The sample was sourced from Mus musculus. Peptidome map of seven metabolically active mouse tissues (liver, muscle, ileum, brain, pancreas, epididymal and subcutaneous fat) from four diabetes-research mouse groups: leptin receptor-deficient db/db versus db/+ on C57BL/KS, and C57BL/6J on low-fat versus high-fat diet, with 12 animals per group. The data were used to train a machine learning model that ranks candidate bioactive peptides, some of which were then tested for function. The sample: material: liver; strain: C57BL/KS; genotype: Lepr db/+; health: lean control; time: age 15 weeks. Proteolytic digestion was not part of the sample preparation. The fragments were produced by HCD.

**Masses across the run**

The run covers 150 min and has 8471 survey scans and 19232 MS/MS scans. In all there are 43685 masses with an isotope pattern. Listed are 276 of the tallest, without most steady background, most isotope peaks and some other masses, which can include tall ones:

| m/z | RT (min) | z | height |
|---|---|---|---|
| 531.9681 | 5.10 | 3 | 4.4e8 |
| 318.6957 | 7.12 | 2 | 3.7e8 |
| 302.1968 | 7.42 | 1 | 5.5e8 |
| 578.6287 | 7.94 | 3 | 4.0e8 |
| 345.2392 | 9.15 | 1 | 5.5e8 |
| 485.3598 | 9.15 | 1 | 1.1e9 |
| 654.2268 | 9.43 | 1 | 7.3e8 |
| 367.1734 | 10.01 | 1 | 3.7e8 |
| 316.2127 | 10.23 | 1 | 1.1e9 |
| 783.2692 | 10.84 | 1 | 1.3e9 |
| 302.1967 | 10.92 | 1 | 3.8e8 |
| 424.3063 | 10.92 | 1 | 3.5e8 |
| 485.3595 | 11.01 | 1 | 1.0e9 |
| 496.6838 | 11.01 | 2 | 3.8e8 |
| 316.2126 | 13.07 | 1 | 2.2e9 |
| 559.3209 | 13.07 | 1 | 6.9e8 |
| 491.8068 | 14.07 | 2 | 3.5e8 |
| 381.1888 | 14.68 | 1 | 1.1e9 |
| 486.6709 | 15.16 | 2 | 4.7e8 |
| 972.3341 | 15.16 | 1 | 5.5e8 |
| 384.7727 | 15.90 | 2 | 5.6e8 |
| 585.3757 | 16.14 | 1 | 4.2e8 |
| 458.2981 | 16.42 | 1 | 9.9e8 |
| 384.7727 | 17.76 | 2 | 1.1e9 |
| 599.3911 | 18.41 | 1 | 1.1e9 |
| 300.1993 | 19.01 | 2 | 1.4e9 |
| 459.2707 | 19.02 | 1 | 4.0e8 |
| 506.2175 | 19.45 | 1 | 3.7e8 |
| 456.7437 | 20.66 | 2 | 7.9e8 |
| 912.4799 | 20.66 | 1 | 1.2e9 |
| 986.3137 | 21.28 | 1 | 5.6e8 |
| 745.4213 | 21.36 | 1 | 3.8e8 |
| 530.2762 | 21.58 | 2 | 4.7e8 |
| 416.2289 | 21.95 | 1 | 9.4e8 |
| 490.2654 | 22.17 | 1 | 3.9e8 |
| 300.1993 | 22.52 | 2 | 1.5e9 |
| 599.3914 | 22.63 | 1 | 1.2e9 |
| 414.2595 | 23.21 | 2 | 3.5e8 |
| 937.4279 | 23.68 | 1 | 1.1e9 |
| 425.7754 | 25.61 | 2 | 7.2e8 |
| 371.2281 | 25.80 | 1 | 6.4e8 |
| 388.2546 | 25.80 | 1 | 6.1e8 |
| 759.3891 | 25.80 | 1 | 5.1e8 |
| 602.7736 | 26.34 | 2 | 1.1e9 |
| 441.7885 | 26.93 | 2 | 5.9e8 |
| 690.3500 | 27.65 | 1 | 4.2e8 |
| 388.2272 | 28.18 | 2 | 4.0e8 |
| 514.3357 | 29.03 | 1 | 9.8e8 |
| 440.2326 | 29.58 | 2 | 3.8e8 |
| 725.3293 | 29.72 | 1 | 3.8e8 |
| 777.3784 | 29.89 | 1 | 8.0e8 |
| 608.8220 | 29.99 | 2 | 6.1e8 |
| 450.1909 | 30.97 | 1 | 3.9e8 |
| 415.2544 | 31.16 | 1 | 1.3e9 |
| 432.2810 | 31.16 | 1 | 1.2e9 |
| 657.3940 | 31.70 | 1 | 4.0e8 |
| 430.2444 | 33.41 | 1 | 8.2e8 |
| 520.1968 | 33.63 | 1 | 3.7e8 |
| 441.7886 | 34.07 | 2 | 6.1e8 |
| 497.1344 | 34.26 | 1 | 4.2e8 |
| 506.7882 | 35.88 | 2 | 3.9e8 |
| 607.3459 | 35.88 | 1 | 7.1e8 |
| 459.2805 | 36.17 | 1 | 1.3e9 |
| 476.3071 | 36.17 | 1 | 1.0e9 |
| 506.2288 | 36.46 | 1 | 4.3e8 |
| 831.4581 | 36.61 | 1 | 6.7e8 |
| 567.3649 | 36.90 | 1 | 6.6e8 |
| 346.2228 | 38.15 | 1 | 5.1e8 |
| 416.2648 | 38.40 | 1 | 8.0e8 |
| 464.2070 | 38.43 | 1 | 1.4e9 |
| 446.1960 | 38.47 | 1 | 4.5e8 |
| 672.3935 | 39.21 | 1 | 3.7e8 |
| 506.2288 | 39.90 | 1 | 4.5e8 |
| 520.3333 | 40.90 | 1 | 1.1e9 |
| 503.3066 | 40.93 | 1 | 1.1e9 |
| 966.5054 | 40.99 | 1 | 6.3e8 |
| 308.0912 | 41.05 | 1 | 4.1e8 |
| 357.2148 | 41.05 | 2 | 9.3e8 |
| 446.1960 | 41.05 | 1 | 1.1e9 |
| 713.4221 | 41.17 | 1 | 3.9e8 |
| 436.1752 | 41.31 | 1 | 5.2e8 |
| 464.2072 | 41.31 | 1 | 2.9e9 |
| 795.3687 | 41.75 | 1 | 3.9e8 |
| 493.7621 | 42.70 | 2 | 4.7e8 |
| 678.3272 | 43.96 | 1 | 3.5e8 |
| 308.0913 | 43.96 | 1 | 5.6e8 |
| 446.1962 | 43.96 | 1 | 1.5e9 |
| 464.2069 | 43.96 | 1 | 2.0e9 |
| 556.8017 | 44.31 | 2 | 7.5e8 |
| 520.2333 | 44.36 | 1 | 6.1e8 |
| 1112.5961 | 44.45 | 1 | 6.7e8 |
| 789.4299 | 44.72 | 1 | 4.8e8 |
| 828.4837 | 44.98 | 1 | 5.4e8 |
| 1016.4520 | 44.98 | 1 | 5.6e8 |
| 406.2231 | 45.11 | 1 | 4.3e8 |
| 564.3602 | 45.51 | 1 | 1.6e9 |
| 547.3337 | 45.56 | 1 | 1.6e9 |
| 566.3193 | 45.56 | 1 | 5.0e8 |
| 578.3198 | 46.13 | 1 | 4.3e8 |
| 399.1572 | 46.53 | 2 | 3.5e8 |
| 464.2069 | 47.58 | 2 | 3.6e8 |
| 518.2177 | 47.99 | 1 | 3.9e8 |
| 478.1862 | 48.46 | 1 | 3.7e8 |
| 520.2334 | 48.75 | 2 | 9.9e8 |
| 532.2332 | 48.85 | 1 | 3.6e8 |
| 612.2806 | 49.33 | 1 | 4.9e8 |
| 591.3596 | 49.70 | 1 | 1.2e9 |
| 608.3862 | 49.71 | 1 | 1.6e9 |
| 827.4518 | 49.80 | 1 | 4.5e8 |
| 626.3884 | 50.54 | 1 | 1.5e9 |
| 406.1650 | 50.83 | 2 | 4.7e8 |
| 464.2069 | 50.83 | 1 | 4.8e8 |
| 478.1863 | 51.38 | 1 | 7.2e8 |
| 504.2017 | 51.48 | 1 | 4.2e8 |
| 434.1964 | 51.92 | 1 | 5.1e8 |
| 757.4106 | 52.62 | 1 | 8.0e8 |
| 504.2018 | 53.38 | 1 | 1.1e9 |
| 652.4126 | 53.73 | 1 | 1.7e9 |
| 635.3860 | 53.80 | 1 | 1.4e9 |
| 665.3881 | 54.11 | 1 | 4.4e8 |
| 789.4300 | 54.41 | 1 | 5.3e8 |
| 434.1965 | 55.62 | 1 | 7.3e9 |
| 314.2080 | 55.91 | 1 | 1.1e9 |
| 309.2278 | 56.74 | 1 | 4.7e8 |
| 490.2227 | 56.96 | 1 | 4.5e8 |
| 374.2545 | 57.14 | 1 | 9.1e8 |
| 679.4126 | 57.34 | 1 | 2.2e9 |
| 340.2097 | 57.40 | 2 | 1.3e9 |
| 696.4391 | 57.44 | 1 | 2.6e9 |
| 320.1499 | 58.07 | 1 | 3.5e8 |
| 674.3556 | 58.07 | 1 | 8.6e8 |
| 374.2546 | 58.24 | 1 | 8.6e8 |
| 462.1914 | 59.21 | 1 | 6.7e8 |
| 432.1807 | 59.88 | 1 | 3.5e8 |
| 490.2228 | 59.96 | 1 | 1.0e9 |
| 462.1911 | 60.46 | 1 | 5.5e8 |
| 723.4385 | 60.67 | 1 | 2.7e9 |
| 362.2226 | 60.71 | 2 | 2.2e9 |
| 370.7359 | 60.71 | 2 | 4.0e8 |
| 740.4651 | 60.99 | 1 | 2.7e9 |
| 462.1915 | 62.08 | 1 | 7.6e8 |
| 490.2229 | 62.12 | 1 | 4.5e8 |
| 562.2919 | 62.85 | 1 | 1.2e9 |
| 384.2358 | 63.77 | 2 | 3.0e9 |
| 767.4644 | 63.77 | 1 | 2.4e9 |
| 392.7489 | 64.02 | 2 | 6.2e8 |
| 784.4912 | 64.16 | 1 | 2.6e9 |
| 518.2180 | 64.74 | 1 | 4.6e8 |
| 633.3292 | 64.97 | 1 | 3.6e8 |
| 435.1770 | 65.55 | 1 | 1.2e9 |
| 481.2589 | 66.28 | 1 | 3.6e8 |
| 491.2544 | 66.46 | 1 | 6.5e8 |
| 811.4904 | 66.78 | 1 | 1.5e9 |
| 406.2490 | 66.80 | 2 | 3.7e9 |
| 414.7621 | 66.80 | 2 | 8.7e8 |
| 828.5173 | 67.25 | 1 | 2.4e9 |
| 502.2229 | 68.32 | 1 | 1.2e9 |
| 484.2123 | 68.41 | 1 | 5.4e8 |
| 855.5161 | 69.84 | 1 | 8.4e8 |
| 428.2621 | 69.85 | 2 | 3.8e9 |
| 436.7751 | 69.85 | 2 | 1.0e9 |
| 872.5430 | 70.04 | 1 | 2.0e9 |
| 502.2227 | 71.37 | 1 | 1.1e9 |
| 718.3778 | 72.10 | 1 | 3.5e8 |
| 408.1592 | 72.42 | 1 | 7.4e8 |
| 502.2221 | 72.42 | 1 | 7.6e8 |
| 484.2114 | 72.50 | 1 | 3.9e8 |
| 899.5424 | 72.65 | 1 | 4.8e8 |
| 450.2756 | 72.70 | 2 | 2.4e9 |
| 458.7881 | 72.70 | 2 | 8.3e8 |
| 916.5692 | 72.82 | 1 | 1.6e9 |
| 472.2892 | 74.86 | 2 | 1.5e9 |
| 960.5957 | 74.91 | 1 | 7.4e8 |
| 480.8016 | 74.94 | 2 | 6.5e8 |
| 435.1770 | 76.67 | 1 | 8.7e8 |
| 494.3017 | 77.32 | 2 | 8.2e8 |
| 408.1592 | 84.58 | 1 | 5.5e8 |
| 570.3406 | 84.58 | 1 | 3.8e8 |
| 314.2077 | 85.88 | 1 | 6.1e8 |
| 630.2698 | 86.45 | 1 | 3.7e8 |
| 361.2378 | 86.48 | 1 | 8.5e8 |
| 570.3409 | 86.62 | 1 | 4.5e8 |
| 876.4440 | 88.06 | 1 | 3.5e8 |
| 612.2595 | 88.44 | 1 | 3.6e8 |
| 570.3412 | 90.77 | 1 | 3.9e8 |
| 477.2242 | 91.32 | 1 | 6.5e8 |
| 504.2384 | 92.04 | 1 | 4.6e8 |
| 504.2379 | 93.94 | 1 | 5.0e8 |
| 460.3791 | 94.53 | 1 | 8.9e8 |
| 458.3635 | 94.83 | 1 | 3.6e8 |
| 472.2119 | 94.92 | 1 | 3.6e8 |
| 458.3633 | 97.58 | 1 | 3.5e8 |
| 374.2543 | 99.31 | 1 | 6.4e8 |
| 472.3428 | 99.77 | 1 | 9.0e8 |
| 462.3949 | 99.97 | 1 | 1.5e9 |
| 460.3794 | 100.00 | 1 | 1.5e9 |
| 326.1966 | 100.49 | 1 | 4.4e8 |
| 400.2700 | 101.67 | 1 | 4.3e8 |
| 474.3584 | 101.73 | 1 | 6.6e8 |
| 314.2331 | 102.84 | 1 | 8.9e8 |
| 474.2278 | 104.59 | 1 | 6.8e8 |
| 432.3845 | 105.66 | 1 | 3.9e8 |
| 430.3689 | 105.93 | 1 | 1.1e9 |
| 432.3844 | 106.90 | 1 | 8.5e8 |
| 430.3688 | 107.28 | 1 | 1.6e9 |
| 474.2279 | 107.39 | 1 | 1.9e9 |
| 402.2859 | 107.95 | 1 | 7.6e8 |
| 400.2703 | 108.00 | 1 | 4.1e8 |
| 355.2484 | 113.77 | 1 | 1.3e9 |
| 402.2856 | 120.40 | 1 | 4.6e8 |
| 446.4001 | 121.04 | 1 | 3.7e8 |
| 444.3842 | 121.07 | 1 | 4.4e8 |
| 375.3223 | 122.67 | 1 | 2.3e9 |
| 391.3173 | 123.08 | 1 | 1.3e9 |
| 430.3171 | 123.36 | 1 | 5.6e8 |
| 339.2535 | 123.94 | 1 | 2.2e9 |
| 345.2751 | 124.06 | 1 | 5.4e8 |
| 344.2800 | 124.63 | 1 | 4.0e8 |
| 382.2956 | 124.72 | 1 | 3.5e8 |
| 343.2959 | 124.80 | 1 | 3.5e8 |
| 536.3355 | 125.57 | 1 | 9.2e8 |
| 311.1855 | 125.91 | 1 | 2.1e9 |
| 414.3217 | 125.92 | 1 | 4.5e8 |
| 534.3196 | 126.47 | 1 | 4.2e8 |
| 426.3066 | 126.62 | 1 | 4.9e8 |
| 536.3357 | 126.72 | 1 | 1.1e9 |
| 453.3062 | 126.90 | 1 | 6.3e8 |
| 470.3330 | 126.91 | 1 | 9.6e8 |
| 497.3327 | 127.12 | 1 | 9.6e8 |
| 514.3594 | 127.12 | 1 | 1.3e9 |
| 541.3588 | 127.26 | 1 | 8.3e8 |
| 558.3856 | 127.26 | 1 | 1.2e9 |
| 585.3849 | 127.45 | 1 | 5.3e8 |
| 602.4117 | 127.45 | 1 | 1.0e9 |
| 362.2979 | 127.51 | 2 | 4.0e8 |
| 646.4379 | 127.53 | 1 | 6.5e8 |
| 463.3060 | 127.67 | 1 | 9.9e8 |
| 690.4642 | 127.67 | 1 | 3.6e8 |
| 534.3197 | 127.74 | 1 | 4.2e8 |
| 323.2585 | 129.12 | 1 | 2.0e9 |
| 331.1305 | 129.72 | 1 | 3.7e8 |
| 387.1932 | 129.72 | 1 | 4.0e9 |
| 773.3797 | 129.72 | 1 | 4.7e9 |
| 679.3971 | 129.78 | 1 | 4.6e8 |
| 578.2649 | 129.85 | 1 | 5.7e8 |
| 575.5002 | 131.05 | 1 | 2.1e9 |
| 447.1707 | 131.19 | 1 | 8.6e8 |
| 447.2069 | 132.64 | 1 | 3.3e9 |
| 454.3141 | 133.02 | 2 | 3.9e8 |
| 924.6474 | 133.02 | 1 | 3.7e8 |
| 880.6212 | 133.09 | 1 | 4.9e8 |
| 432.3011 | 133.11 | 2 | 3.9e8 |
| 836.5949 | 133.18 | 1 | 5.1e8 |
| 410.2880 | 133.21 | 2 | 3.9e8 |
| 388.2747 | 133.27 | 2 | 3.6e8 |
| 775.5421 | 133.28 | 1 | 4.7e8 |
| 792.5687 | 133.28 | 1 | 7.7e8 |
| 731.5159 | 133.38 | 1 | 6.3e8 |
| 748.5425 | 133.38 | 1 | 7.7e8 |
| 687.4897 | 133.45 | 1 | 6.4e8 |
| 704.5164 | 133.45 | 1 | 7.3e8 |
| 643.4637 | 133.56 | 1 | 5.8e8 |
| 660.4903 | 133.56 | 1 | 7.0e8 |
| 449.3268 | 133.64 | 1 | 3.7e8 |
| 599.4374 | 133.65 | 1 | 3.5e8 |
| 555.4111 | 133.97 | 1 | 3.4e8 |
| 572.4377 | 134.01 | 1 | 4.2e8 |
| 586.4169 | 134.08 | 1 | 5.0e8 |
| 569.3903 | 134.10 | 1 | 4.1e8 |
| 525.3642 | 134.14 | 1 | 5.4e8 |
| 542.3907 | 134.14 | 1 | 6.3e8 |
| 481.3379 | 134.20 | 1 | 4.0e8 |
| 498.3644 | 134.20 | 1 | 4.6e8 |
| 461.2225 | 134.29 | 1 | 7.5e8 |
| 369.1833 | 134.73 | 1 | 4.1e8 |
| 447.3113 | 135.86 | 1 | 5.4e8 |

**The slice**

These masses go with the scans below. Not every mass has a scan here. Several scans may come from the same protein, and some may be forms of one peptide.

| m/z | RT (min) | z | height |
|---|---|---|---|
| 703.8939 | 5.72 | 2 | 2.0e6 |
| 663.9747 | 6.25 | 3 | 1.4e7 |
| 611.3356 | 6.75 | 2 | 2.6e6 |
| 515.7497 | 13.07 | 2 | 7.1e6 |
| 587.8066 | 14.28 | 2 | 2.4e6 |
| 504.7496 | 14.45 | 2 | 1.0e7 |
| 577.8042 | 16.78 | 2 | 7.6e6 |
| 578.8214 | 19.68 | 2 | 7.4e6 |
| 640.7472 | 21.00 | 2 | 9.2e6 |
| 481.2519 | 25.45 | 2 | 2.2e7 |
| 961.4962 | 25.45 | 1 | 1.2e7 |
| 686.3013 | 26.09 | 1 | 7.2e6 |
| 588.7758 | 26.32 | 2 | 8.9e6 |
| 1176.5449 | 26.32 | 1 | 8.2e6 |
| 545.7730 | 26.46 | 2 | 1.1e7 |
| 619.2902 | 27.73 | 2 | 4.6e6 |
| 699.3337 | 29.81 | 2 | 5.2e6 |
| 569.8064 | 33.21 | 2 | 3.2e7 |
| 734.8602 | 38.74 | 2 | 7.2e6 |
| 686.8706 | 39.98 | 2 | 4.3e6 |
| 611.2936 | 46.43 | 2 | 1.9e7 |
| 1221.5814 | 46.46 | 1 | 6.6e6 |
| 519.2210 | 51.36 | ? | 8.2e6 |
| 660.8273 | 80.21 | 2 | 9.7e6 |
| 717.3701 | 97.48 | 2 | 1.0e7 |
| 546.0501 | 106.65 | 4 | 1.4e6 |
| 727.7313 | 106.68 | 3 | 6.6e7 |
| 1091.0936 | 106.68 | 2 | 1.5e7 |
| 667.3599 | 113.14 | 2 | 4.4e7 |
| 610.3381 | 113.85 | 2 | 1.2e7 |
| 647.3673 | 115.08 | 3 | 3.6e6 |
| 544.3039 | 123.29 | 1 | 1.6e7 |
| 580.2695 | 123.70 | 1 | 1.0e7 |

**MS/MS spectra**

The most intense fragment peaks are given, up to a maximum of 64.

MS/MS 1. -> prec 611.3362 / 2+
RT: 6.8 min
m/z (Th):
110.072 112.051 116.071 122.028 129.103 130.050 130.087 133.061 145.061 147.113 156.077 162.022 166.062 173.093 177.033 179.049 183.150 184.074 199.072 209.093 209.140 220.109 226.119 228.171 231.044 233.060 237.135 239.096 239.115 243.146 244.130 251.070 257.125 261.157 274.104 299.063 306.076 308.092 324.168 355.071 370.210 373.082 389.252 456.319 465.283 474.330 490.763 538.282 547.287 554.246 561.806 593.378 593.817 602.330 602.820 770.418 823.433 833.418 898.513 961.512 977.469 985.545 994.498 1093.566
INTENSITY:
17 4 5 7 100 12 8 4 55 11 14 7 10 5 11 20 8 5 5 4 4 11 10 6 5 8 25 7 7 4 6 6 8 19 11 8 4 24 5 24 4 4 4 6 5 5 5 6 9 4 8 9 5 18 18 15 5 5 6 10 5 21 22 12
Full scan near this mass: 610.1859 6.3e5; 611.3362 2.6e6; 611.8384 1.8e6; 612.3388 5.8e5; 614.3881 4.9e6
Candidate peptides:
1. KVGNGEFTKNK - 99%
Source protein: Lathosterol oxidase (Sc5d, O88822)
Peak annotations: 129.103 y1-H2O, 130.087 y1-NH3, 147.113 y1, 228.171 b2, 243.146 y2-H2O, 244.130 y2-NH3, 261.157 y2, 389.252 y3, 538.282 b10(2+), 547.287 y10(2+), 602.330 p-H2O(2+), 602.820 p-NH3(2+), 823.433 y7, 833.418 b8, 961.512 b9, 977.469 y9-NH3, 994.498 y9, 1093.566 y10

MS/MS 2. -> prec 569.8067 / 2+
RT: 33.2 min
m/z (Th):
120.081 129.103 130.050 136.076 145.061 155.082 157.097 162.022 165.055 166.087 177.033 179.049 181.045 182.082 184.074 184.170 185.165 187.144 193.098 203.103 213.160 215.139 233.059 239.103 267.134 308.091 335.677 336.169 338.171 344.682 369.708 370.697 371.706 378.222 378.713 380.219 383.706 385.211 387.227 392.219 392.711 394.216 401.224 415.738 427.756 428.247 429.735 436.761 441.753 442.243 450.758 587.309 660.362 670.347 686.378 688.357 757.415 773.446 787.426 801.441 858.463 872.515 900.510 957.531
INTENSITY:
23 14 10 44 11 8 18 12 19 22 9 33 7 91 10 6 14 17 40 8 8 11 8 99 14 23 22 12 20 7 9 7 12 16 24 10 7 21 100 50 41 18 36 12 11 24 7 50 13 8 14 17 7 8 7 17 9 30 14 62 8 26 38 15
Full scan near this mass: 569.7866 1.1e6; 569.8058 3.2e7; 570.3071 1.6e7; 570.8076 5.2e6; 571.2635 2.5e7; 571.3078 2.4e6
Candidate peptides:
1. RKGMNTLVGY - 99%
Source protein: Cytochrome c oxidase subunit 5A, mitochondrial (Cox5a, P12787)
Peak annotations: 129.103 internal-VG-CO, 136.076 imm(Y), 157.097 internal-VG, 182.082 y1, 185.165 internal-LV-CO, 187.144 internal-TL-CO, 213.160 internal-LV, 215.139 internal-TL, 239.103 y2, 335.677 b6-H2O(2+), 336.169 b6-NH3(2+), 338.171 y3, 344.682 b6(2+), 392.219 b7-H2O(2+), 392.711 b7-NH3(2+), 401.224 b7(2+), 441.753 b8-H2O(2+), 442.243 b8-NH3(2+), 450.758 b8(2+), 587.309 b5, 660.362 a6, 670.347 b6-H2O, 688.357 b6, 773.446 a7, 801.441 b7, 872.515 a8, 900.510 b8, 957.531 b9

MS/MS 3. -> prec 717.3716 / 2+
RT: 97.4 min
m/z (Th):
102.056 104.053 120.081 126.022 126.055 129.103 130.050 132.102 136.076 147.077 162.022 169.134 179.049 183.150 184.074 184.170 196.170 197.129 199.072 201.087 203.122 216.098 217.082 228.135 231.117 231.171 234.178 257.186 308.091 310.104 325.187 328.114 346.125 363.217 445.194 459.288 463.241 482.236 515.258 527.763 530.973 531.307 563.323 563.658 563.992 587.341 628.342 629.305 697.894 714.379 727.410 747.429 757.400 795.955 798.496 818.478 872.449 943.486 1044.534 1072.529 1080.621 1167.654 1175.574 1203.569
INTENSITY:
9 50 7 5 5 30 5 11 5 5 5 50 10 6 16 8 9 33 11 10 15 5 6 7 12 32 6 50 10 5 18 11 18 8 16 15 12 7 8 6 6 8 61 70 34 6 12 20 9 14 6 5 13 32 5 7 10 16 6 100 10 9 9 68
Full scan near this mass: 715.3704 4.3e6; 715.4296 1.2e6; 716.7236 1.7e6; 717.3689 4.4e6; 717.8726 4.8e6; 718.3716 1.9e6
Candidate peptides:
1. (ac)-SSEVIRGTAEMVL - 99%
Source protein: Asparagine--tRNA ligase, cytoplasmic (Nars1, Q8BP47)
Peak annotations: 102.056 a1, 104.053 imm(M), 130.050 b1, 132.102 y1, 199.072 b2-H2O, 217.082 b2, 231.171 y2, 328.114 b3-H2O, 346.125 b3, 445.194 b4, 463.241 b9-H2O(2+), 527.763 b10-H2O(2+), 714.379 b6, 872.449 b8, 943.486 b9, 1044.534 a10, 1072.529 b10, 1175.574 a11, 1203.569 b11

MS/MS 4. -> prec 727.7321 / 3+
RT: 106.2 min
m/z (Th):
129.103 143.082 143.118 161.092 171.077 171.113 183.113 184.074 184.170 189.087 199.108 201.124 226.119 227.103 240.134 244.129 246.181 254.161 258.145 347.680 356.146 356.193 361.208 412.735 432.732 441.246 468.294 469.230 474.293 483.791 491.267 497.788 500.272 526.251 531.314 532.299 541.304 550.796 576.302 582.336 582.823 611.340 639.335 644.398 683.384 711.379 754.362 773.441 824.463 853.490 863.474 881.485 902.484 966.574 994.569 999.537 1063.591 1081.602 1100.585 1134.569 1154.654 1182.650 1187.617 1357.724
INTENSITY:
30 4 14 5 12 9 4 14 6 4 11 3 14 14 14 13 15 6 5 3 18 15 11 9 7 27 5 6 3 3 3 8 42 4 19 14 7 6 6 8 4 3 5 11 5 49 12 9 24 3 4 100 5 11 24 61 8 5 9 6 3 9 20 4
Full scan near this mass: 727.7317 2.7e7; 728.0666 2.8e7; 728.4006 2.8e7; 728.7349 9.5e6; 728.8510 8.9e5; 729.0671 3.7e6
Candidate peptides:
1. RPTLNELGISTPEELGLDKV - 99%
Source protein: Cytochrome c oxidase subunit 5A, mitochondrial (Cox5a, P12787)
Peak annotations: 143.118 internal-LG-CO, 161.092 internal-ST-CO, 171.077 internal-ST-H2O, 171.113 internal-LG, 183.113 internal-IS-H2O, 189.087 internal-ST, 199.108 internal-PT, 201.124 internal-IS, 227.103 internal-PE, 240.134 internal-GIS-H2O, 244.129 internal-DK, 246.181 y2, 254.161 b2, 258.145 internal-GIS, 347.680 b6-NH3(2+), 356.146 internal-PEE, 356.193 b6(2+), 361.208 y3, 412.735 b7(2+), 432.732 b8-NH3(2+), 441.246 b8(2+), 468.294 b4, 469.230 internal-PEEL, 474.293 y4, 491.267 y9-H2O(2+), 497.788 b9(2+), 500.272 y9(2+), 526.251 internal-PEELG, 531.314 y5, 532.299 b10-H2O(2+), 541.304 b10(2+), 550.796 y10(2+), 582.336 b5, 582.823 b11-H2O(2+), 639.335 internal-PEELGL, 644.398 y6, 683.384 a6, 711.379 b6, 773.441 y7, 824.463 b7, 853.490 a8, 863.474 b8-H2O, 881.485 b8, 902.484 y8, 966.574 a9, 994.569 b9, 999.537 y9, 1063.591 b10-H2O, 1081.602 b10, 1100.585 y10, 1154.654 a11, 1182.650 b11, 1187.617 y11, 1357.724 y13

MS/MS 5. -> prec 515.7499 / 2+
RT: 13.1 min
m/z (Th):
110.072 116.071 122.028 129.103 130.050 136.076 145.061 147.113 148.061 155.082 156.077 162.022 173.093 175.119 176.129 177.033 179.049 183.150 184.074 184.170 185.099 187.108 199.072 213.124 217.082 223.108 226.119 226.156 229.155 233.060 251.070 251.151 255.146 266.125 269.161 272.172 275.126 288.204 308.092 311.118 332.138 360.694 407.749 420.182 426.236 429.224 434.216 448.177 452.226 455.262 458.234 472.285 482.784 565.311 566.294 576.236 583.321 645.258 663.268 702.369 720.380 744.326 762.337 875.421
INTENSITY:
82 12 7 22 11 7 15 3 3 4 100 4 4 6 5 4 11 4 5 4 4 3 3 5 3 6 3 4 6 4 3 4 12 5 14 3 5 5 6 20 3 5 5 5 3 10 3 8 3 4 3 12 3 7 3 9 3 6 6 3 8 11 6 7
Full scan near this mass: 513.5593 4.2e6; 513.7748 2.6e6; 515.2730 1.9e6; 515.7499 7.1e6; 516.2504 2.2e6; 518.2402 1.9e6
Candidate peptides:
1. (ac)-MHHQSVLH - 99%
Source protein: Delta-aminolevulinic acid dehydratase (Alad, P10518)
Peak annotations: 110.072 imm(H), 156.077 y1, 187.108 internal-SV, 251.151 y2-H2O, 266.125 internal-HQ, 269.161 y2, 275.126 internal-HH, 311.118 b2, 332.138 b5(2+), 360.694 y6(2+), 420.182 a3, 429.224 y7(2+), 448.177 b3, 452.226 internal-HQSV, 455.262 y4, 565.311 y5-H2O, 566.294 y5-NH3, 576.236 b4, 583.321 y5, 645.258 b5-H2O, 663.268 b5, 702.369 y6-H2O, 720.380 y6, 744.326 b6-H2O, 762.337 b6, 875.421 b7

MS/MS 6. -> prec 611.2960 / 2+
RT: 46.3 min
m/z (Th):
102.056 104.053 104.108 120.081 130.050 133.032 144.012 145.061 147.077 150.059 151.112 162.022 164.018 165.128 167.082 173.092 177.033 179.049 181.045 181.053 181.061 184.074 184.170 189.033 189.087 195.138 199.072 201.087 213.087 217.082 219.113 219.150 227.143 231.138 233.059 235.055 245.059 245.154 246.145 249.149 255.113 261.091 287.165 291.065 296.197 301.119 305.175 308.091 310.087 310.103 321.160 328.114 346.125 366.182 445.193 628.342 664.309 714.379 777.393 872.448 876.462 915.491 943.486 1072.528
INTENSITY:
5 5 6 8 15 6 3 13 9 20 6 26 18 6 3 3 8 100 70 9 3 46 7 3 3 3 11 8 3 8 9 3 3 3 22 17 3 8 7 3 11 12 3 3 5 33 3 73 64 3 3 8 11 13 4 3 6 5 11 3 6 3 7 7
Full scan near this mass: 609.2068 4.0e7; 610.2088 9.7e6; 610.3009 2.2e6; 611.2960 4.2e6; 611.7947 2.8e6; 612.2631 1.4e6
Against scan 3, the neutral mass is about 212.15 Da lighter. Recurring here: scan 3's b1, b2, b3, b4, b6, b8, b9 and b10.
Candidate peptides:
1. (ac)-SSEVIRGTAEM - 99%
Source protein: Asparagine--tRNA ligase, cytoplasmic (Nars1, Q8BP47)
Peak annotations: 102.056 a1, 104.053 imm(M), 130.050 b1, 150.059 y1, 189.087 a2, 199.072 b2-H2O, 217.082 b2, 261.091 y2-H2O, 328.114 b3-H2O, 346.125 b3, 445.193 b4, 664.309 y6, 714.379 b6, 777.393 y7, 872.448 b8, 876.462 y8, 915.491 a9, 943.486 b9, 1072.528 b10

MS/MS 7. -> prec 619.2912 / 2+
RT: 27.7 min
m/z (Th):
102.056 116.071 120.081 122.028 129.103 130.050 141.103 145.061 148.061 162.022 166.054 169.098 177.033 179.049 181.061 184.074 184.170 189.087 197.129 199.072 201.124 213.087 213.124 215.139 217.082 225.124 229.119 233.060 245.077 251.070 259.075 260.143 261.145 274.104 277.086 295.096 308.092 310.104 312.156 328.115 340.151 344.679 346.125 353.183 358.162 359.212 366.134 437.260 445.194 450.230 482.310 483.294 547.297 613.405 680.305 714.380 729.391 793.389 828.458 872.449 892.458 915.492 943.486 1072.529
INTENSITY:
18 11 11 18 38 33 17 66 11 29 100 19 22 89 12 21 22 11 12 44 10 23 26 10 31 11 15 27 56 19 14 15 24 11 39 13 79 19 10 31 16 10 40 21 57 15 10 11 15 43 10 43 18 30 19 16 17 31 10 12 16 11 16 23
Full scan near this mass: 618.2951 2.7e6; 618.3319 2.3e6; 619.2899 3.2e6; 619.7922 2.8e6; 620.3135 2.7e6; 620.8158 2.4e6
Relative to scan 6, this peptide measures about 15.99 Da heavier. Recurring here: scan 6's b1, b2, b3, b4, b6, b8, b9 and b10. Shifted by that mass: that scan's y1 to 166.054, y6 to 680.305, y7 to 793.389, y8 to 892.458.
Candidate peptides:
1. (ac)-SSEVIRGTAEM(ox) - 99%
Source protein: Asparagine--tRNA ligase, cytoplasmic (Nars1, Q8BP47)
Peak annotations: 102.056 a1, 130.050 b1, 166.054 y1, 189.087 a2, 199.072 b2-H2O, 217.082 b2, 277.086 y2-H2O, 295.096 y2, 328.115 b3-H2O, 346.125 b3, 366.134 y3, 445.194 b4, 680.305 y6, 714.380 b6, 729.391 y7-CH4SO, 793.389 y7, 828.458 y8-CH4SO, 872.449 b8, 892.458 y8, 915.492 a9, 943.486 b9, 1072.529 b10

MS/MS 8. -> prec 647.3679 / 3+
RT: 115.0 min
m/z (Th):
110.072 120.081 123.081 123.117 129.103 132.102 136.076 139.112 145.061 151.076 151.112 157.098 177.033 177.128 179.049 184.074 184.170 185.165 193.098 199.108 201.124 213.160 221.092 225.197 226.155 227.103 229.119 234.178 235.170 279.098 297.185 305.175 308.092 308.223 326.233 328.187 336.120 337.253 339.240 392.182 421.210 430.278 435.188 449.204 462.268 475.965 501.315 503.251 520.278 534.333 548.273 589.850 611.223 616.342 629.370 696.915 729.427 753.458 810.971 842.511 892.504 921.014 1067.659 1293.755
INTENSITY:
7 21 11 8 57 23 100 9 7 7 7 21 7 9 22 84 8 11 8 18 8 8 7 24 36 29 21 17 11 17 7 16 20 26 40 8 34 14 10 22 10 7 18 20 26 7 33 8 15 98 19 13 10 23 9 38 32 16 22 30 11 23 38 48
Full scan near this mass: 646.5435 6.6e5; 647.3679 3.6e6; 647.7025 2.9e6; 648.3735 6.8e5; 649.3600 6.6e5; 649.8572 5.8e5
Candidate peptides:
1. VGYDLVPEPKIIDAALRA - 99%
Source protein: Cytochrome c oxidase subunit 5A, mitochondrial (Cox5a, P12787)
Peak annotations: 129.103 a2, 136.076 imm(Y), 157.098 b2, 185.165 internal-LV-CO, 193.098 internal-GY-CO, 199.108 internal-PE-CO, 201.124 internal-DL-CO, 213.160 internal-LV, 221.092 internal-GY, 226.155 internal-PK, 227.103 internal-PE, 229.119 internal-DL, 279.098 internal-YD, 328.187 internal-DLV, 336.120 internal-GYD, 339.240 internal-PKI, 392.182 internal-YDL, 430.278 y4, 435.188 b4, 449.204 internal-GYDL, 501.315 y5, 520.278 a5, 534.333 y10(2+), 548.273 b5, 589.850 y11-H2O(2+), 616.342 y6, 696.915 y13(2+), 729.427 y7, 753.458 y14(2+), 810.971 y15(2+), 842.511 y8, 892.504 y16(2+), 921.014 y17(2+), 1067.659 y10, 1293.755 y12

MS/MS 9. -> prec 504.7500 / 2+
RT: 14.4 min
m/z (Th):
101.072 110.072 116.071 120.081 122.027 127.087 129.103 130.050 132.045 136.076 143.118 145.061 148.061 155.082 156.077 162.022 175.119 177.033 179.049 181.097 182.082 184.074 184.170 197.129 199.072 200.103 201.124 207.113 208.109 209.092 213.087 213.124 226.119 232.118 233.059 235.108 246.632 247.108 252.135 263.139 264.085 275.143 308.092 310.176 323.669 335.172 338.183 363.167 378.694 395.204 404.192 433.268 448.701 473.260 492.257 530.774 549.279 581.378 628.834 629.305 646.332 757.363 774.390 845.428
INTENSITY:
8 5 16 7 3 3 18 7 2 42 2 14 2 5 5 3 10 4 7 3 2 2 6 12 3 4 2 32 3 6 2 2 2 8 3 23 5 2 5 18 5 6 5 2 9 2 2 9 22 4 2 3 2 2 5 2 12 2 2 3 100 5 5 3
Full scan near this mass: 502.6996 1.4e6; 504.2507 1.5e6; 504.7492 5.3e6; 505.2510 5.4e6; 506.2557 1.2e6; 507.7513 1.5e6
Candidate peptides:
1. YAQPGPGYR - 99%
Source protein: TFG protein (Tfg, Q9Z1A1)
Peak annotations: 101.072 imm(Q), 127.087 internal-PG-CO, 136.076 imm(Y), 155.082 internal-PG, 175.119 y1, 200.103 internal-AQ, 207.113 a2, 226.119 internal-QP, 235.108 b2, 246.632 y4(2+), 252.135 internal-PGP, 275.143 y5(2+), 323.669 y6(2+), 335.172 a3, 338.183 y2, 363.167 b3, 395.204 y3, 492.257 y4, 549.279 y5, 629.305 y6-NH3, 646.332 y6, 757.363 y7-NH3, 774.390 y7, 845.428 y8

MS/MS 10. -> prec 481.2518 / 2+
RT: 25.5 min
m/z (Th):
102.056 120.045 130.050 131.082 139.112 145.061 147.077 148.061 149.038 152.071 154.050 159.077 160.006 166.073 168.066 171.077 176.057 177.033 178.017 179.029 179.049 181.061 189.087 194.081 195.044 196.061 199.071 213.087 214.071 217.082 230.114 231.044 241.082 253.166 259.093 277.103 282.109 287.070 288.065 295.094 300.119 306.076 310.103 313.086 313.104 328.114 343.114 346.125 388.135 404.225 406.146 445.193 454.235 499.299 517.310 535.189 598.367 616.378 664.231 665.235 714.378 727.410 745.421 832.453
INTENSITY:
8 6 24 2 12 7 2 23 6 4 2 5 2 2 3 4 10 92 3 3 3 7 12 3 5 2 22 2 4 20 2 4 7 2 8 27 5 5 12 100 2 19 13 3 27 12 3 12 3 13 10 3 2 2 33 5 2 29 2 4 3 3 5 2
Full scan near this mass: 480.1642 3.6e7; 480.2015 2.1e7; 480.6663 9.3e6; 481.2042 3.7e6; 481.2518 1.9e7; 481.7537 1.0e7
Against scan 6, the neutral mass is about 260.09 Da lighter. Shared peaks include that scan's b1, b2, b3, b4 and b6. Moved by the same mass: that scan's y6 to 404.225 (y4 here), y7 to 517.310 (y5 here), y8 to 616.378 (y6 here).
Candidate peptides:
1. (ac)-SSEVIRGTA - 98%
Source protein: Asparagine--tRNA ligase, cytoplasmic (Nars1, Q8BP47)
Peak annotations: 102.056 a1, 130.050 b1, 189.087 a2, 199.071 b2-H2O, 217.082 b2, 230.114 y3-H2O, 328.114 b3-H2O, 346.125 b3, 404.225 y4, 445.193 b4, 499.299 y5-H2O, 517.310 y5, 598.367 y6-H2O, 616.378 y6, 714.378 b6, 727.410 y7-H2O, 745.421 y7, 832.453 y8

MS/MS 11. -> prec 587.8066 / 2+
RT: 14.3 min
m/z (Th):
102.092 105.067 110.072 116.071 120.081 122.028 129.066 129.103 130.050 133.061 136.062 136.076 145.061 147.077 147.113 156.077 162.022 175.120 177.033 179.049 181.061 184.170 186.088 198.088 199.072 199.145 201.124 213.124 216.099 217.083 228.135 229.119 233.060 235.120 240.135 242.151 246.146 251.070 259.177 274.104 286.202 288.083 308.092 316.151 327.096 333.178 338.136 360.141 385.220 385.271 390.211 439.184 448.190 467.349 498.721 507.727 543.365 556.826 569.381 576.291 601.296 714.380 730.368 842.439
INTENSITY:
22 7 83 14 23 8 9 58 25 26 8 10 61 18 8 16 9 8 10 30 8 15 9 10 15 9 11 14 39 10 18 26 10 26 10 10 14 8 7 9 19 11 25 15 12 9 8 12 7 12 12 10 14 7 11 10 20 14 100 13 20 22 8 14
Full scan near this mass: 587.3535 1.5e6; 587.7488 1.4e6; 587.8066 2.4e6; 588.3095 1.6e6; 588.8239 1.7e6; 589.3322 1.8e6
Candidate peptides:
1. KQQSELQSQV - 90%
Source protein: LIM zinc-binding domain-containing Nebulette (Nebl, Q9DC07) (or a close relative)
Peak annotations: 228.135 y2-H2O, 229.119 y2-NH3, 240.135 b2-NH3, 246.146 y2, 316.151 y3-NH3, 333.178 y3, 385.220 b3, 601.296 b5, 714.380 b6, 842.439 b7

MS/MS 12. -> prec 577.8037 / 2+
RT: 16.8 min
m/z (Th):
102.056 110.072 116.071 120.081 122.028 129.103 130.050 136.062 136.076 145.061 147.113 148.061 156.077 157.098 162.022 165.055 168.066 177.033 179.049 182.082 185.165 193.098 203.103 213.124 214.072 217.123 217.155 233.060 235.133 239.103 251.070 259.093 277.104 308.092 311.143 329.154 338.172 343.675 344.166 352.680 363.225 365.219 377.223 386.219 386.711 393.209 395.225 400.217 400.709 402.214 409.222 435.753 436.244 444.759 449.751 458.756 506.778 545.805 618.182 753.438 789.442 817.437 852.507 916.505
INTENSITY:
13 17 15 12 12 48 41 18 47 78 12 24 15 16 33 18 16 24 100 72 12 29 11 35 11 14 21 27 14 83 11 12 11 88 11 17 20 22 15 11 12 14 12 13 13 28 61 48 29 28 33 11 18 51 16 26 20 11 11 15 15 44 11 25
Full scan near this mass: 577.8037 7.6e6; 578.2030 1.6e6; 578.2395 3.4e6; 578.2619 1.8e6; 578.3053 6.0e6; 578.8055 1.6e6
Relative to scan 2, the neutral mass is about 15.99 Da heavier. Shared peaks include that scan's y1, y2 and y3. Shifted by that mass, divided by the ion's charge: scan 2's b6(2+) to 352.680, b7 to 817.437, b7(2+) to 409.222, b8 to 916.505, b8(2+) to 458.756.
Candidate peptides:
1. RKGM(ox)NTLVGY - 90%
Source protein: Cytochrome c oxidase subunit 5A, mitochondrial (Cox5a, P12787)
Peak annotations: 136.076 imm(Y), 182.082 y1, 239.103 y2, 338.172 y3, 343.675 b6-H2O(2+), 344.166 b6-NH3(2+), 352.680 b6(2+), 400.217 b7-H2O(2+), 400.709 b7-NH3(2+), 409.222 b7(2+), 449.751 b8-H2O(2+), 458.756 b8(2+), 545.805 p-CH4SO(2+), 753.438 b7-CH4SO, 789.442 a7, 817.437 b7, 852.507 b8-CH4SO, 916.505 b8

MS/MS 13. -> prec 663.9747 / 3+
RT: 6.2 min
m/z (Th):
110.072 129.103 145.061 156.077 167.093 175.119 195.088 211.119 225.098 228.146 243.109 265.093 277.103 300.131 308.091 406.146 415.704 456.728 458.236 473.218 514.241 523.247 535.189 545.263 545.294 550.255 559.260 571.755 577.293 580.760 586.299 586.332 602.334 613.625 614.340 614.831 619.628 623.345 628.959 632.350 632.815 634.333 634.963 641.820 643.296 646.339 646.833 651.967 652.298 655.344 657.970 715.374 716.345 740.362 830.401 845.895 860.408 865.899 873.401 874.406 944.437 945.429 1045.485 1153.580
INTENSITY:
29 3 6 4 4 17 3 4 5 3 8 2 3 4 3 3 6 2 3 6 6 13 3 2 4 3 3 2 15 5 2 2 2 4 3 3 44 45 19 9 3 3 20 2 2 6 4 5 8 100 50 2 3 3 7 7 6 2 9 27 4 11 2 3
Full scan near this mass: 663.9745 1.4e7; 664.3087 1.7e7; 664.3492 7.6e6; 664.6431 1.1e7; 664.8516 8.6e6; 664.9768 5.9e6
Candidate peptides:
1. ARETKEDDTAGTRMQGHS - 99%
Source protein: Dihydropyrimidinase (Dpys, Q9EQF5)
Peak annotations: 110.072 imm(H), 211.119 b2-NH3, 225.098 y2-H2O, 228.146 b2, 243.109 y2, 300.131 y3, 415.704 b7(2+), 458.236 b4, 473.218 b8(2+), 514.241 y10-H2O(2+), 523.247 y10(2+), 550.255 b10-H2O(2+), 559.260 b10(2+), 571.755 y11-H2O(2+), 580.760 y11(2+), 586.332 b5, 657.970 p-H2O(3+), 715.374 b6, 716.345 b13(2+), 830.401 b7, 845.895 b15(2+), 865.899 b16-NH3(2+), 873.401 y8, 874.406 b16(2+), 944.437 y9, 945.429 b8, 1045.485 y10

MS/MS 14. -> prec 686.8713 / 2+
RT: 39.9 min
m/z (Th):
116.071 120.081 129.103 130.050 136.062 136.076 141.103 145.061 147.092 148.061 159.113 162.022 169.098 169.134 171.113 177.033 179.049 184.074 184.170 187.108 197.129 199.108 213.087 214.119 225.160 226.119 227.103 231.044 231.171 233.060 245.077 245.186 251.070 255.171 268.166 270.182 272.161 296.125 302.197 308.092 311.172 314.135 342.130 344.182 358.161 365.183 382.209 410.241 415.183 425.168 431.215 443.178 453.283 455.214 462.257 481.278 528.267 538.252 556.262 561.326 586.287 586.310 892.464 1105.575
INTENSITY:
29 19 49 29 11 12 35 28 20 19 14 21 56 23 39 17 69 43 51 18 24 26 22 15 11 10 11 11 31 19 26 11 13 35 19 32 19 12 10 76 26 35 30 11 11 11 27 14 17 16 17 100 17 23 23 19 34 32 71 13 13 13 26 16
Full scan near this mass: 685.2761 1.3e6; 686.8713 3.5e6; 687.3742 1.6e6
Candidate peptides:
1. APVNVTTEVKSVE - 99%
Source protein: Elongation factor 1-alpha 1 (Eef1a1, P10126)
Peak annotations: 130.050 y1-H2O, 141.103 a2, 148.061 y1, 169.098 b2, 268.166 b3, 365.183 b4-NH3, 382.209 b4, 453.283 a5, 462.257 y4, 481.278 b5, 561.326 y5, 892.464 y8, 1105.575 y10

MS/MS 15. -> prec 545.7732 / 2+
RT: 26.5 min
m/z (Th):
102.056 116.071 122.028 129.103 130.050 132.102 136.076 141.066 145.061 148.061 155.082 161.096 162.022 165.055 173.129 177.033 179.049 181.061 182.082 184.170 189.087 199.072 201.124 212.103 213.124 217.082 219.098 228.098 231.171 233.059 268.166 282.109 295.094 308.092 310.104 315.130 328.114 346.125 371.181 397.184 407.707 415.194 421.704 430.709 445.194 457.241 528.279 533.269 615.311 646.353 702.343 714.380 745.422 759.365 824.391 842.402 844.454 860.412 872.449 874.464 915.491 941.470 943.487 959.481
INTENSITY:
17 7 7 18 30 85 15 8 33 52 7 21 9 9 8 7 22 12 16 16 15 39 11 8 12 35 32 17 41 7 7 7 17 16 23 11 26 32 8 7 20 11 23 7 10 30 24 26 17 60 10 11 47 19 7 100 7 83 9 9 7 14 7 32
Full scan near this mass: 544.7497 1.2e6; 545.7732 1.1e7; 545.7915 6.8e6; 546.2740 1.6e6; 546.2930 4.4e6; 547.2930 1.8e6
Against scan 10, this peptide measures about 129.04 Da heavier. Recurring here: scan 10's b1, b2, b3, b4 and b6. Shifted by that mass: scan 10's y4 to 533.269 (y5 here), y5 to 646.353 (y6 here), y6 to 745.422 (y7 here), y7 to 874.464 (y8 here).
Candidate peptides:
1. (ac)-SSEVIRGTAE - 99%
Source protein: Asparagine--tRNA ligase, cytoplasmic (Nars1, Q8BP47)
Peak annotations: 102.056 a1, 130.050 b1, 148.061 y1, 189.087 a2, 199.072 b2-H2O, 217.082 b2, 219.098 y2, 328.114 b3-H2O, 346.125 b3, 445.194 b4, 533.269 y5, 646.353 y6, 714.380 b6, 745.422 y7, 844.454 a8, 872.449 b8, 874.464 y8, 915.491 a9, 943.487 b9

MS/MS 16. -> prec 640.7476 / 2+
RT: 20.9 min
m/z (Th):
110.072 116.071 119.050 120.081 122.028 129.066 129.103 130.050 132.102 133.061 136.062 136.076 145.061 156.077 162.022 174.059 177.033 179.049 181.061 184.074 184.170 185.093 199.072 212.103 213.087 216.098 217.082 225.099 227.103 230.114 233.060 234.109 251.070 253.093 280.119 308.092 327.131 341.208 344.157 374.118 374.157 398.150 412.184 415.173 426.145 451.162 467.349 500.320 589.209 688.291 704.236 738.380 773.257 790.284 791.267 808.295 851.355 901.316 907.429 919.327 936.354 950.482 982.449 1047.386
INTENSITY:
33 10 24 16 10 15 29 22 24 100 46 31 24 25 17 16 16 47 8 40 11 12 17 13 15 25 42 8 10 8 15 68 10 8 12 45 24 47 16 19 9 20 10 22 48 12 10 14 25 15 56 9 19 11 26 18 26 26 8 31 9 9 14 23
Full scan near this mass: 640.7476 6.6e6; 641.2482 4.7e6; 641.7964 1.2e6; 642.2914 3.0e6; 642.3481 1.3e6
Candidate peptides:
1. (ac)-MDHYDSQQTN - 99%
Source protein: Alpha-actinin-1 (Actn1, Q7TPR4)
Peak annotations: 110.072 imm(H), 133.061 y1, 136.076 imm(Y), 174.059 b1, 212.103 internal-QT-H2O, 216.098 y2-H2O, 217.082 y2-NH3, 225.099 internal-DH-CO, 230.114 internal-QT, 234.109 y2, 253.093 internal-DH, 344.157 y3-H2O, 398.150 a3, 426.145 b3, 451.162 b7-H2O(2+), 589.209 b4, 704.236 b5, 773.257 b6-H2O, 791.267 b6, 901.316 b7-H2O, 919.327 b7, 1047.386 b8

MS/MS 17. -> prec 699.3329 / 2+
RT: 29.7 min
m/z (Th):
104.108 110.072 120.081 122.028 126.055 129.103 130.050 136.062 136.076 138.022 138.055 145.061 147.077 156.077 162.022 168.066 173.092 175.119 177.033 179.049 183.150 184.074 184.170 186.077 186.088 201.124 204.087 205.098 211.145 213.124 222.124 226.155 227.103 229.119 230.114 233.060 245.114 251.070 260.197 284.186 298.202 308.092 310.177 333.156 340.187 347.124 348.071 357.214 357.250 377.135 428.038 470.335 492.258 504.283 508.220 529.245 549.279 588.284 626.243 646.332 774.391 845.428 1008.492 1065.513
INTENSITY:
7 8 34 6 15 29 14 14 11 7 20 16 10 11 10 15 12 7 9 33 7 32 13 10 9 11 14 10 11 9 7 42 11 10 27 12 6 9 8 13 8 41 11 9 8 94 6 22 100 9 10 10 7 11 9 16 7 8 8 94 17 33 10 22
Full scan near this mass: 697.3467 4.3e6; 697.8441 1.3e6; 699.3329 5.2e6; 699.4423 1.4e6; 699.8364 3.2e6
Relative to scan 9, this peptide measures about 389.17 Da heavier. The peaks in common include that scan's y1, y4, y5, y6, y7 and y8.
Candidate peptides:
1. FGQGYAQPGPGYR - 99%
Source protein: TFG protein (Tfg, Q9Z1A1)
Peak annotations: 120.081 imm(F), 136.076 imm(Y), 175.119 y1, 205.098 b2, 333.156 b3, 492.258 y4, 549.279 y5, 646.332 y6, 774.391 y7, 845.428 y8, 1008.492 y9, 1065.513 y10

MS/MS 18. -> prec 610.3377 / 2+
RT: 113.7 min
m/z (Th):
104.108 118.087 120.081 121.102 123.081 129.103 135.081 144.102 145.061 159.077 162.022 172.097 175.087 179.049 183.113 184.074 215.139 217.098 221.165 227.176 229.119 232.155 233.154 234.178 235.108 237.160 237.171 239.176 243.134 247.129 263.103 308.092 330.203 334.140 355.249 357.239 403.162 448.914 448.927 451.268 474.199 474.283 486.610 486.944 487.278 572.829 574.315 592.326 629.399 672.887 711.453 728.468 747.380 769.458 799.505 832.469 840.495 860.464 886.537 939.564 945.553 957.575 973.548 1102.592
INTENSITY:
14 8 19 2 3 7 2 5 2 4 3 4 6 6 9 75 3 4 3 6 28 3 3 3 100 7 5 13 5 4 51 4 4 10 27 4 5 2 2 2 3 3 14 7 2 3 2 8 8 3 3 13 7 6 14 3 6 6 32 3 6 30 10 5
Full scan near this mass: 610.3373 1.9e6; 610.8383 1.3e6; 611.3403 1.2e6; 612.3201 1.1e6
Candidate peptides:
1. DFASAVRILEV - 99%
Source protein: Cytochrome c oxidase subunit 5A, mitochondrial (Cox5a, P12787)
Peak annotations: 118.087 y1, 120.081 imm(F), 159.077 internal-AS, 215.139 internal-LE-CO, 227.176 internal-IL, 229.119 y2-H2O, 235.108 a2, 243.134 internal-LE, 247.129 y2, 263.103 b2, 334.140 b3, 403.162 b4-H2O, 474.199 b5-H2O, 487.278 b9(2+), 629.399 y5, 728.468 y6, 747.380 b7, 799.505 y7, 832.469 a8, 860.464 b8, 886.537 y8, 939.564 y9-H2O, 945.553 a9, 957.575 y9, 973.548 b9, 1102.592 b10

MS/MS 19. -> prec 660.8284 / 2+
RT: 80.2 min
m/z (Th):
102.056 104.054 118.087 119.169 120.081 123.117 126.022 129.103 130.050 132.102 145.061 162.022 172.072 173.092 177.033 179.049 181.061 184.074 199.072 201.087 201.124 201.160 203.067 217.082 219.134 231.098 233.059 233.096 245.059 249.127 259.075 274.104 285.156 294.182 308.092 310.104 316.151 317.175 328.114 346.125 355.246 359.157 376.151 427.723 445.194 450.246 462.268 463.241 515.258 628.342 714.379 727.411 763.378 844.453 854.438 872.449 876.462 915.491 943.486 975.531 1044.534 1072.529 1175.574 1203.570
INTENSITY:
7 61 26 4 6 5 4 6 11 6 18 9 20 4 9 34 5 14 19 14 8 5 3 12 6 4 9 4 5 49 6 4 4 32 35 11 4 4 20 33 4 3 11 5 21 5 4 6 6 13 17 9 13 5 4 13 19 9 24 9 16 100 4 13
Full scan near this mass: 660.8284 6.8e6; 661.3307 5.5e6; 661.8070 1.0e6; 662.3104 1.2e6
Against scan 6, the neutral mass is about 99.06 Da heavier. The peaks in common include scan 6's b1, b2, b3, b4, b6, b8, b9 and b10. Moved by the same mass: that scan's y1 to 249.127 (y2 here), y6 to 763.378 (y7 here), y7 to 876.462 (y8 here), y8 to 975.531 (y9 here).
Candidate peptides:
1. (ac)-SSEVIRGTAEMV - 99%
Source protein: Asparagine--tRNA ligase, cytoplasmic (Nars1, Q8BP47)
Peak annotations: 102.056 a1, 104.054 imm(M), 118.087 y1, 130.050 b1, 173.092 internal-TA, 199.072 b2-H2O, 201.087 internal-AE, 217.082 b2, 249.127 y2, 316.151 internal-SEV, 328.114 b3-H2O, 346.125 b3, 359.157 internal-GTAE, 427.723 b8-H2O(2+), 445.194 b4, 463.241 b9-H2O(2+), 714.379 b6, 763.378 y7, 844.453 a8, 854.438 b8-H2O, 872.449 b8, 876.462 y8, 915.491 a9, 943.486 b9, 975.531 y9, 1044.534 a10, 1072.529 b10, 1175.574 a11, 1203.570 b11

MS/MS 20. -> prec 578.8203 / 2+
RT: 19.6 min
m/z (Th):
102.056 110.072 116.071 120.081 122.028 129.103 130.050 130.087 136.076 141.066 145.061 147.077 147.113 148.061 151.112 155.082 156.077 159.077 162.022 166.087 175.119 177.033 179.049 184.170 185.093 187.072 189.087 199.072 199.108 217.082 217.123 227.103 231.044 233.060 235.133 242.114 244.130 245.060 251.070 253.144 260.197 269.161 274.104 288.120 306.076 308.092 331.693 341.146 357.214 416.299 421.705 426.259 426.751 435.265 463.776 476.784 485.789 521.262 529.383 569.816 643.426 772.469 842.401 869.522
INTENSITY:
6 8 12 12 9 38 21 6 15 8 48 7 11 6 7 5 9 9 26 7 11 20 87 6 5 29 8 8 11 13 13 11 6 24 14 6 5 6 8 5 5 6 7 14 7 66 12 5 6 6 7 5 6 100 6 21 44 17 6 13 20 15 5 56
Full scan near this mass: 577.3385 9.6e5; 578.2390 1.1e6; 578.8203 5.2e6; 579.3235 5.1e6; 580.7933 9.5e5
Candidate peptides:
1. ADTPENLRLK - 99%
Source protein: LIM zinc-binding domain-containing Nebulette (Nebl, Q9DC07) (or a close relative)
Peak annotations: 102.056 imm(E), 129.103 y1-H2O, 130.087 y1-NH3, 147.113 y1, 159.077 a2, 187.072 b2, 260.197 y2, 288.120 b3, 341.146 internal-PEN, 416.299 y3, 426.259 y7-H2O(2+), 426.751 y7-NH3(2+), 435.265 y7(2+), 476.784 y8-H2O(2+), 485.789 y8(2+), 529.383 y4, 569.816 p-H2O(2+), 643.426 y5, 772.469 y6, 869.522 y7

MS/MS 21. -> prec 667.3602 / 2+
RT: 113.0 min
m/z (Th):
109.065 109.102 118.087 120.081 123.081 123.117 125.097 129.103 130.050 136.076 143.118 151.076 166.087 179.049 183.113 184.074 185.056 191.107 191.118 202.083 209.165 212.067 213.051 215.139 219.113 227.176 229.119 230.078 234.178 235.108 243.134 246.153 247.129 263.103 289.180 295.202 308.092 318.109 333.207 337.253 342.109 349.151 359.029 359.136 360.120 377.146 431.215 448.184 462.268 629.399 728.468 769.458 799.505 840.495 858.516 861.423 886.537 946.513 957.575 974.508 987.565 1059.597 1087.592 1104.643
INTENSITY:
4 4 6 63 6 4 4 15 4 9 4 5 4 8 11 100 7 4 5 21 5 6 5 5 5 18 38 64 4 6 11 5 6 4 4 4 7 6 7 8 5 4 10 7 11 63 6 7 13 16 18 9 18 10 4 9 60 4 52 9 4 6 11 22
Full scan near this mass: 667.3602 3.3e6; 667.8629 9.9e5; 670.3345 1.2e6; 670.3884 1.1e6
Relative to scan 18, this peptide measures about 114.04 Da heavier. The peaks in common include that scan's y1, y2, y5, y6, y7, y8 and y9. Shifted by that mass: that scan's b2 to 377.146 (b3 here), b3 to 448.184 (b4 here), b7 to 861.423 (b8 here), b8 to 974.508 (b9 here), b9 to 1087.592 (b10 here).
Candidate peptides:
1. NDFASAVRILEV - 99%
Source protein: Cytochrome c oxidase subunit 5A, mitochondrial (Cox5a, P12787)
Peak annotations: 118.087 y1, 120.081 imm(F), 191.118 internal-FA-CO, 202.083 a2, 212.067 b2-H2O, 213.051 b2-NH3, 215.139 internal-LE-CO, 219.113 internal-FA, 227.176 internal-IL, 229.119 y2-H2O, 230.078 b2, 235.108 internal-DF-CO, 243.134 internal-LE, 247.129 y2, 263.103 internal-DF, 349.151 a3, 359.136 b3-H2O, 360.120 b3-NH3, 377.146 b3, 431.215 b8(2+), 448.184 b4, 629.399 y5, 728.468 y6, 799.505 y7, 861.423 b8, 886.537 y8, 946.513 a9, 957.575 y9, 974.508 b9, 1059.597 a10, 1087.592 b10, 1104.643 y10

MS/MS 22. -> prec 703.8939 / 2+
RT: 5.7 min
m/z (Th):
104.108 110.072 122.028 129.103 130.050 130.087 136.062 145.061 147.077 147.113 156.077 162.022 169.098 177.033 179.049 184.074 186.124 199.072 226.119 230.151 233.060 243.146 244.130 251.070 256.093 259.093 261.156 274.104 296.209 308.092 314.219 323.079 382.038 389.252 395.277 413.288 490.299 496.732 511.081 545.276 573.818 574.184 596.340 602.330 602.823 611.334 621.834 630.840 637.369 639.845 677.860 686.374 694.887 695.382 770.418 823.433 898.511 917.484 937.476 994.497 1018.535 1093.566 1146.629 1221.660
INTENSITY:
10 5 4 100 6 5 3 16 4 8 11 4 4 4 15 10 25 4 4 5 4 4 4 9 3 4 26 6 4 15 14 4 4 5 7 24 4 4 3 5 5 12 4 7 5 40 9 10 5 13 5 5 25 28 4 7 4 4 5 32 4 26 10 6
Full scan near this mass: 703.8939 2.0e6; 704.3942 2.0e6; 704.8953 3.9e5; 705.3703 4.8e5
Compared with scan 1, the neutral mass is about 185.12 Da heavier. The peaks in common include that scan's y1, y2, y3, y7, y9 and y10. Shifted by that mass, divided by the ion's charge: scan 1's b2 to 413.288 (b4 here), b8 to 1018.535 (b10 here), b9 to 1146.629 (b11 here), b10(2+) to 630.840 (b12(2+) here).
Candidate peptides:
1. GKKVGNGEFTKNK - 99%
Source protein: Lathosterol oxidase (Sc5d, O88822)
Peak annotations: 129.103 y1-H2O, 130.087 y1-NH3, 147.113 y1, 169.098 b2-NH3, 186.124 b2, 230.151 internal-TK, 243.146 y2-H2O, 244.130 y2-NH3, 261.156 y2, 296.209 b3-H2O, 314.219 b3, 389.252 y3, 395.277 b4-H2O, 413.288 b4, 490.299 y4, 573.818 b11(2+), 602.330 y11-H2O(2+), 602.823 y11-NH3(2+), 611.334 y11(2+), 621.834 b12-H2O(2+), 630.840 b12(2+), 637.369 y5, 694.887 p-H2O(2+), 695.382 p-NH3(2+), 770.418 b8, 823.433 y7, 917.484 b9, 937.476 y8, 994.497 y9, 1018.535 b10, 1093.566 y10, 1146.629 b11, 1221.660 y11

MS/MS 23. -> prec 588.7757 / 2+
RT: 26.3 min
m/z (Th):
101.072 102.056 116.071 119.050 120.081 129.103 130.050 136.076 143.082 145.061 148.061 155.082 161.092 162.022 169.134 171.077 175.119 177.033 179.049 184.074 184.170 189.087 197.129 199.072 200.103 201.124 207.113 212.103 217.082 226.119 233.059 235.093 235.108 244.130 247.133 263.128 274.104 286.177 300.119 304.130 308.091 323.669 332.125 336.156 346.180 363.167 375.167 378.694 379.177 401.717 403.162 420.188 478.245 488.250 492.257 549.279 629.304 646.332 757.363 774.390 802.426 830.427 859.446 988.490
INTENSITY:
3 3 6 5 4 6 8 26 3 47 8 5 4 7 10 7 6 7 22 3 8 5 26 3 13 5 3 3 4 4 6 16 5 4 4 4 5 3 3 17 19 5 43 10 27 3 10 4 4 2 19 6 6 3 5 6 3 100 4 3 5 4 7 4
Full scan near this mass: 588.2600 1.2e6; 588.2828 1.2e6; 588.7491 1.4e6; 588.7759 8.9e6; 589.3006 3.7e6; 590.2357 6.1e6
Relative to scan 9, this peptide measures about 168.05 Da heavier. Recurring here: scan 9's y1, y4, y5, y6, y6(2+) and y7. Moved by the same mass: that scan's b2 to 403.162 (b4 here).
Candidate peptides:
1. (pyro)-QGYAQPGPGYR - 99%
Source protein: TFG protein (Tfg, Q9Z1A1)
Peak annotations: 101.072 imm(Q), 136.076 imm(Y), 175.119 y1, 212.103 internal-GPG, 304.130 a3, 323.669 y6(2+), 332.125 b3, 363.167 internal-YAQ, 375.167 a4, 403.162 b4, 420.188 internal-GYAQ, 492.257 y4, 549.279 y5, 629.304 y6-NH3, 646.332 y6, 757.363 y7-NH3, 774.390 y7

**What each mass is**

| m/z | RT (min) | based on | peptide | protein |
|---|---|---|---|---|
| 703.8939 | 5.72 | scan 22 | GKKVGNGEFTKNK | Sc5d |
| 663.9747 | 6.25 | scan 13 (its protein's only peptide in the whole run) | ARETKEDDTAGTRMQGHS | Dpys (rests on one peptide) |
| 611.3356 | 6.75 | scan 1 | KVGNGEFTKNK | Sc5d |
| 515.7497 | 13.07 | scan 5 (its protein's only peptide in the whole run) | (ac)-MHHQSVLH | Alad (rests on one peptide) |
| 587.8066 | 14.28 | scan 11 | KQQSELQSQV | Nebl (or a close relative) |
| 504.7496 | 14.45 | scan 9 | YAQPGPGYR | Tfg |
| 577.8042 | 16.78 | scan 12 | RKGM(ox)NTLVGY | Cox5a |
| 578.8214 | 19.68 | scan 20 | ADTPENLRLK | Nebl (or a close relative) |
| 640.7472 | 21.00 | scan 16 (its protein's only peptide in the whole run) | (ac)-MDHYDSQQTN | Actn1 (rests on one peptide) |
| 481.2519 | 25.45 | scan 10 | (ac)-SSEVIRGTA | Nars1 |
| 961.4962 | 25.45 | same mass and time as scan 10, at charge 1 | (ac)-SSEVIRGTA | Nars1 |
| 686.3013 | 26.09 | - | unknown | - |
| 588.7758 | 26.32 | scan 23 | (pyro)-QGYAQPGPGYR | Tfg |
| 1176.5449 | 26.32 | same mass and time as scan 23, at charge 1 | (pyro)-QGYAQPGPGYR | Tfg |
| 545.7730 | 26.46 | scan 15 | (ac)-SSEVIRGTAE | Nars1 |
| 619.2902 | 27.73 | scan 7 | (ac)-SSEVIRGTAEM(ox) | Nars1 |
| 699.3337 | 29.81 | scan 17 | FGQGYAQPGPGYR | Tfg |
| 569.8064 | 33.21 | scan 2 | RKGMNTLVGY | Cox5a |
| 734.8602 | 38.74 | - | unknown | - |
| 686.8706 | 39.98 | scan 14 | APVNVTTEVKSVE | Eef1a1 |
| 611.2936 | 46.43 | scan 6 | (ac)-SSEVIRGTAEM | Nars1 |
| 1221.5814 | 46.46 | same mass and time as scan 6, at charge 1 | (ac)-SSEVIRGTAEM | Nars1 |
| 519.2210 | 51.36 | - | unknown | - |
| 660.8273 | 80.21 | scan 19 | (ac)-SSEVIRGTAEMV | Nars1 |
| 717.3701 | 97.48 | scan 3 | (ac)-SSEVIRGTAEMVL | Nars1 |
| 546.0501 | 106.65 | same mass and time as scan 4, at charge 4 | RPTLNELGISTPEELGLDKV | Cox5a |
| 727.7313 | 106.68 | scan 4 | RPTLNELGISTPEELGLDKV | Cox5a |
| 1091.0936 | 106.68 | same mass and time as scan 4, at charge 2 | RPTLNELGISTPEELGLDKV | Cox5a |
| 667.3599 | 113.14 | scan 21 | NDFASAVRILEV | Cox5a |
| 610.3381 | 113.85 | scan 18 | DFASAVRILEV | Cox5a |
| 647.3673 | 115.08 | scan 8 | VGYDLVPEPKIIDAALRA | Cox5a |
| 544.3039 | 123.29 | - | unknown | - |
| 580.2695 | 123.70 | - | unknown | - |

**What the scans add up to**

- Scans 1 and 22: 2 peptides of Lathosterol oxidase (Sc5d, O88822). These scans cover residues 287-299 of its 299 residues.
- Scans 2, 4, 8, 12, 18 and 21: 5 peptides of Cytochrome c oxidase subunit 5A, mitochondrial (Cox5a, P12787). These scans cover residues 67-91, 96-107 and 127-146 of its 146 residues.
- Scans 3, 6, 7, 10, 15 and 19: 5 peptides of Asparagine--tRNA ligase, cytoplasmic (Nars1, Q8BP47). These scans cover residues 2-14 of its 559 residues.
- Scans 9, 17 and 23: 3 peptides of TFG protein (Tfg, Q9Z1A1). These scans cover residues 385-397 of its 397 residues.
- Scans 11 and 20: 2 peptides of LIM zinc-binding domain-containing Nebulette (Nebl, Q9DC07). These scans cover residues 66-84 of its 270 residues. Each could also come from a close relative.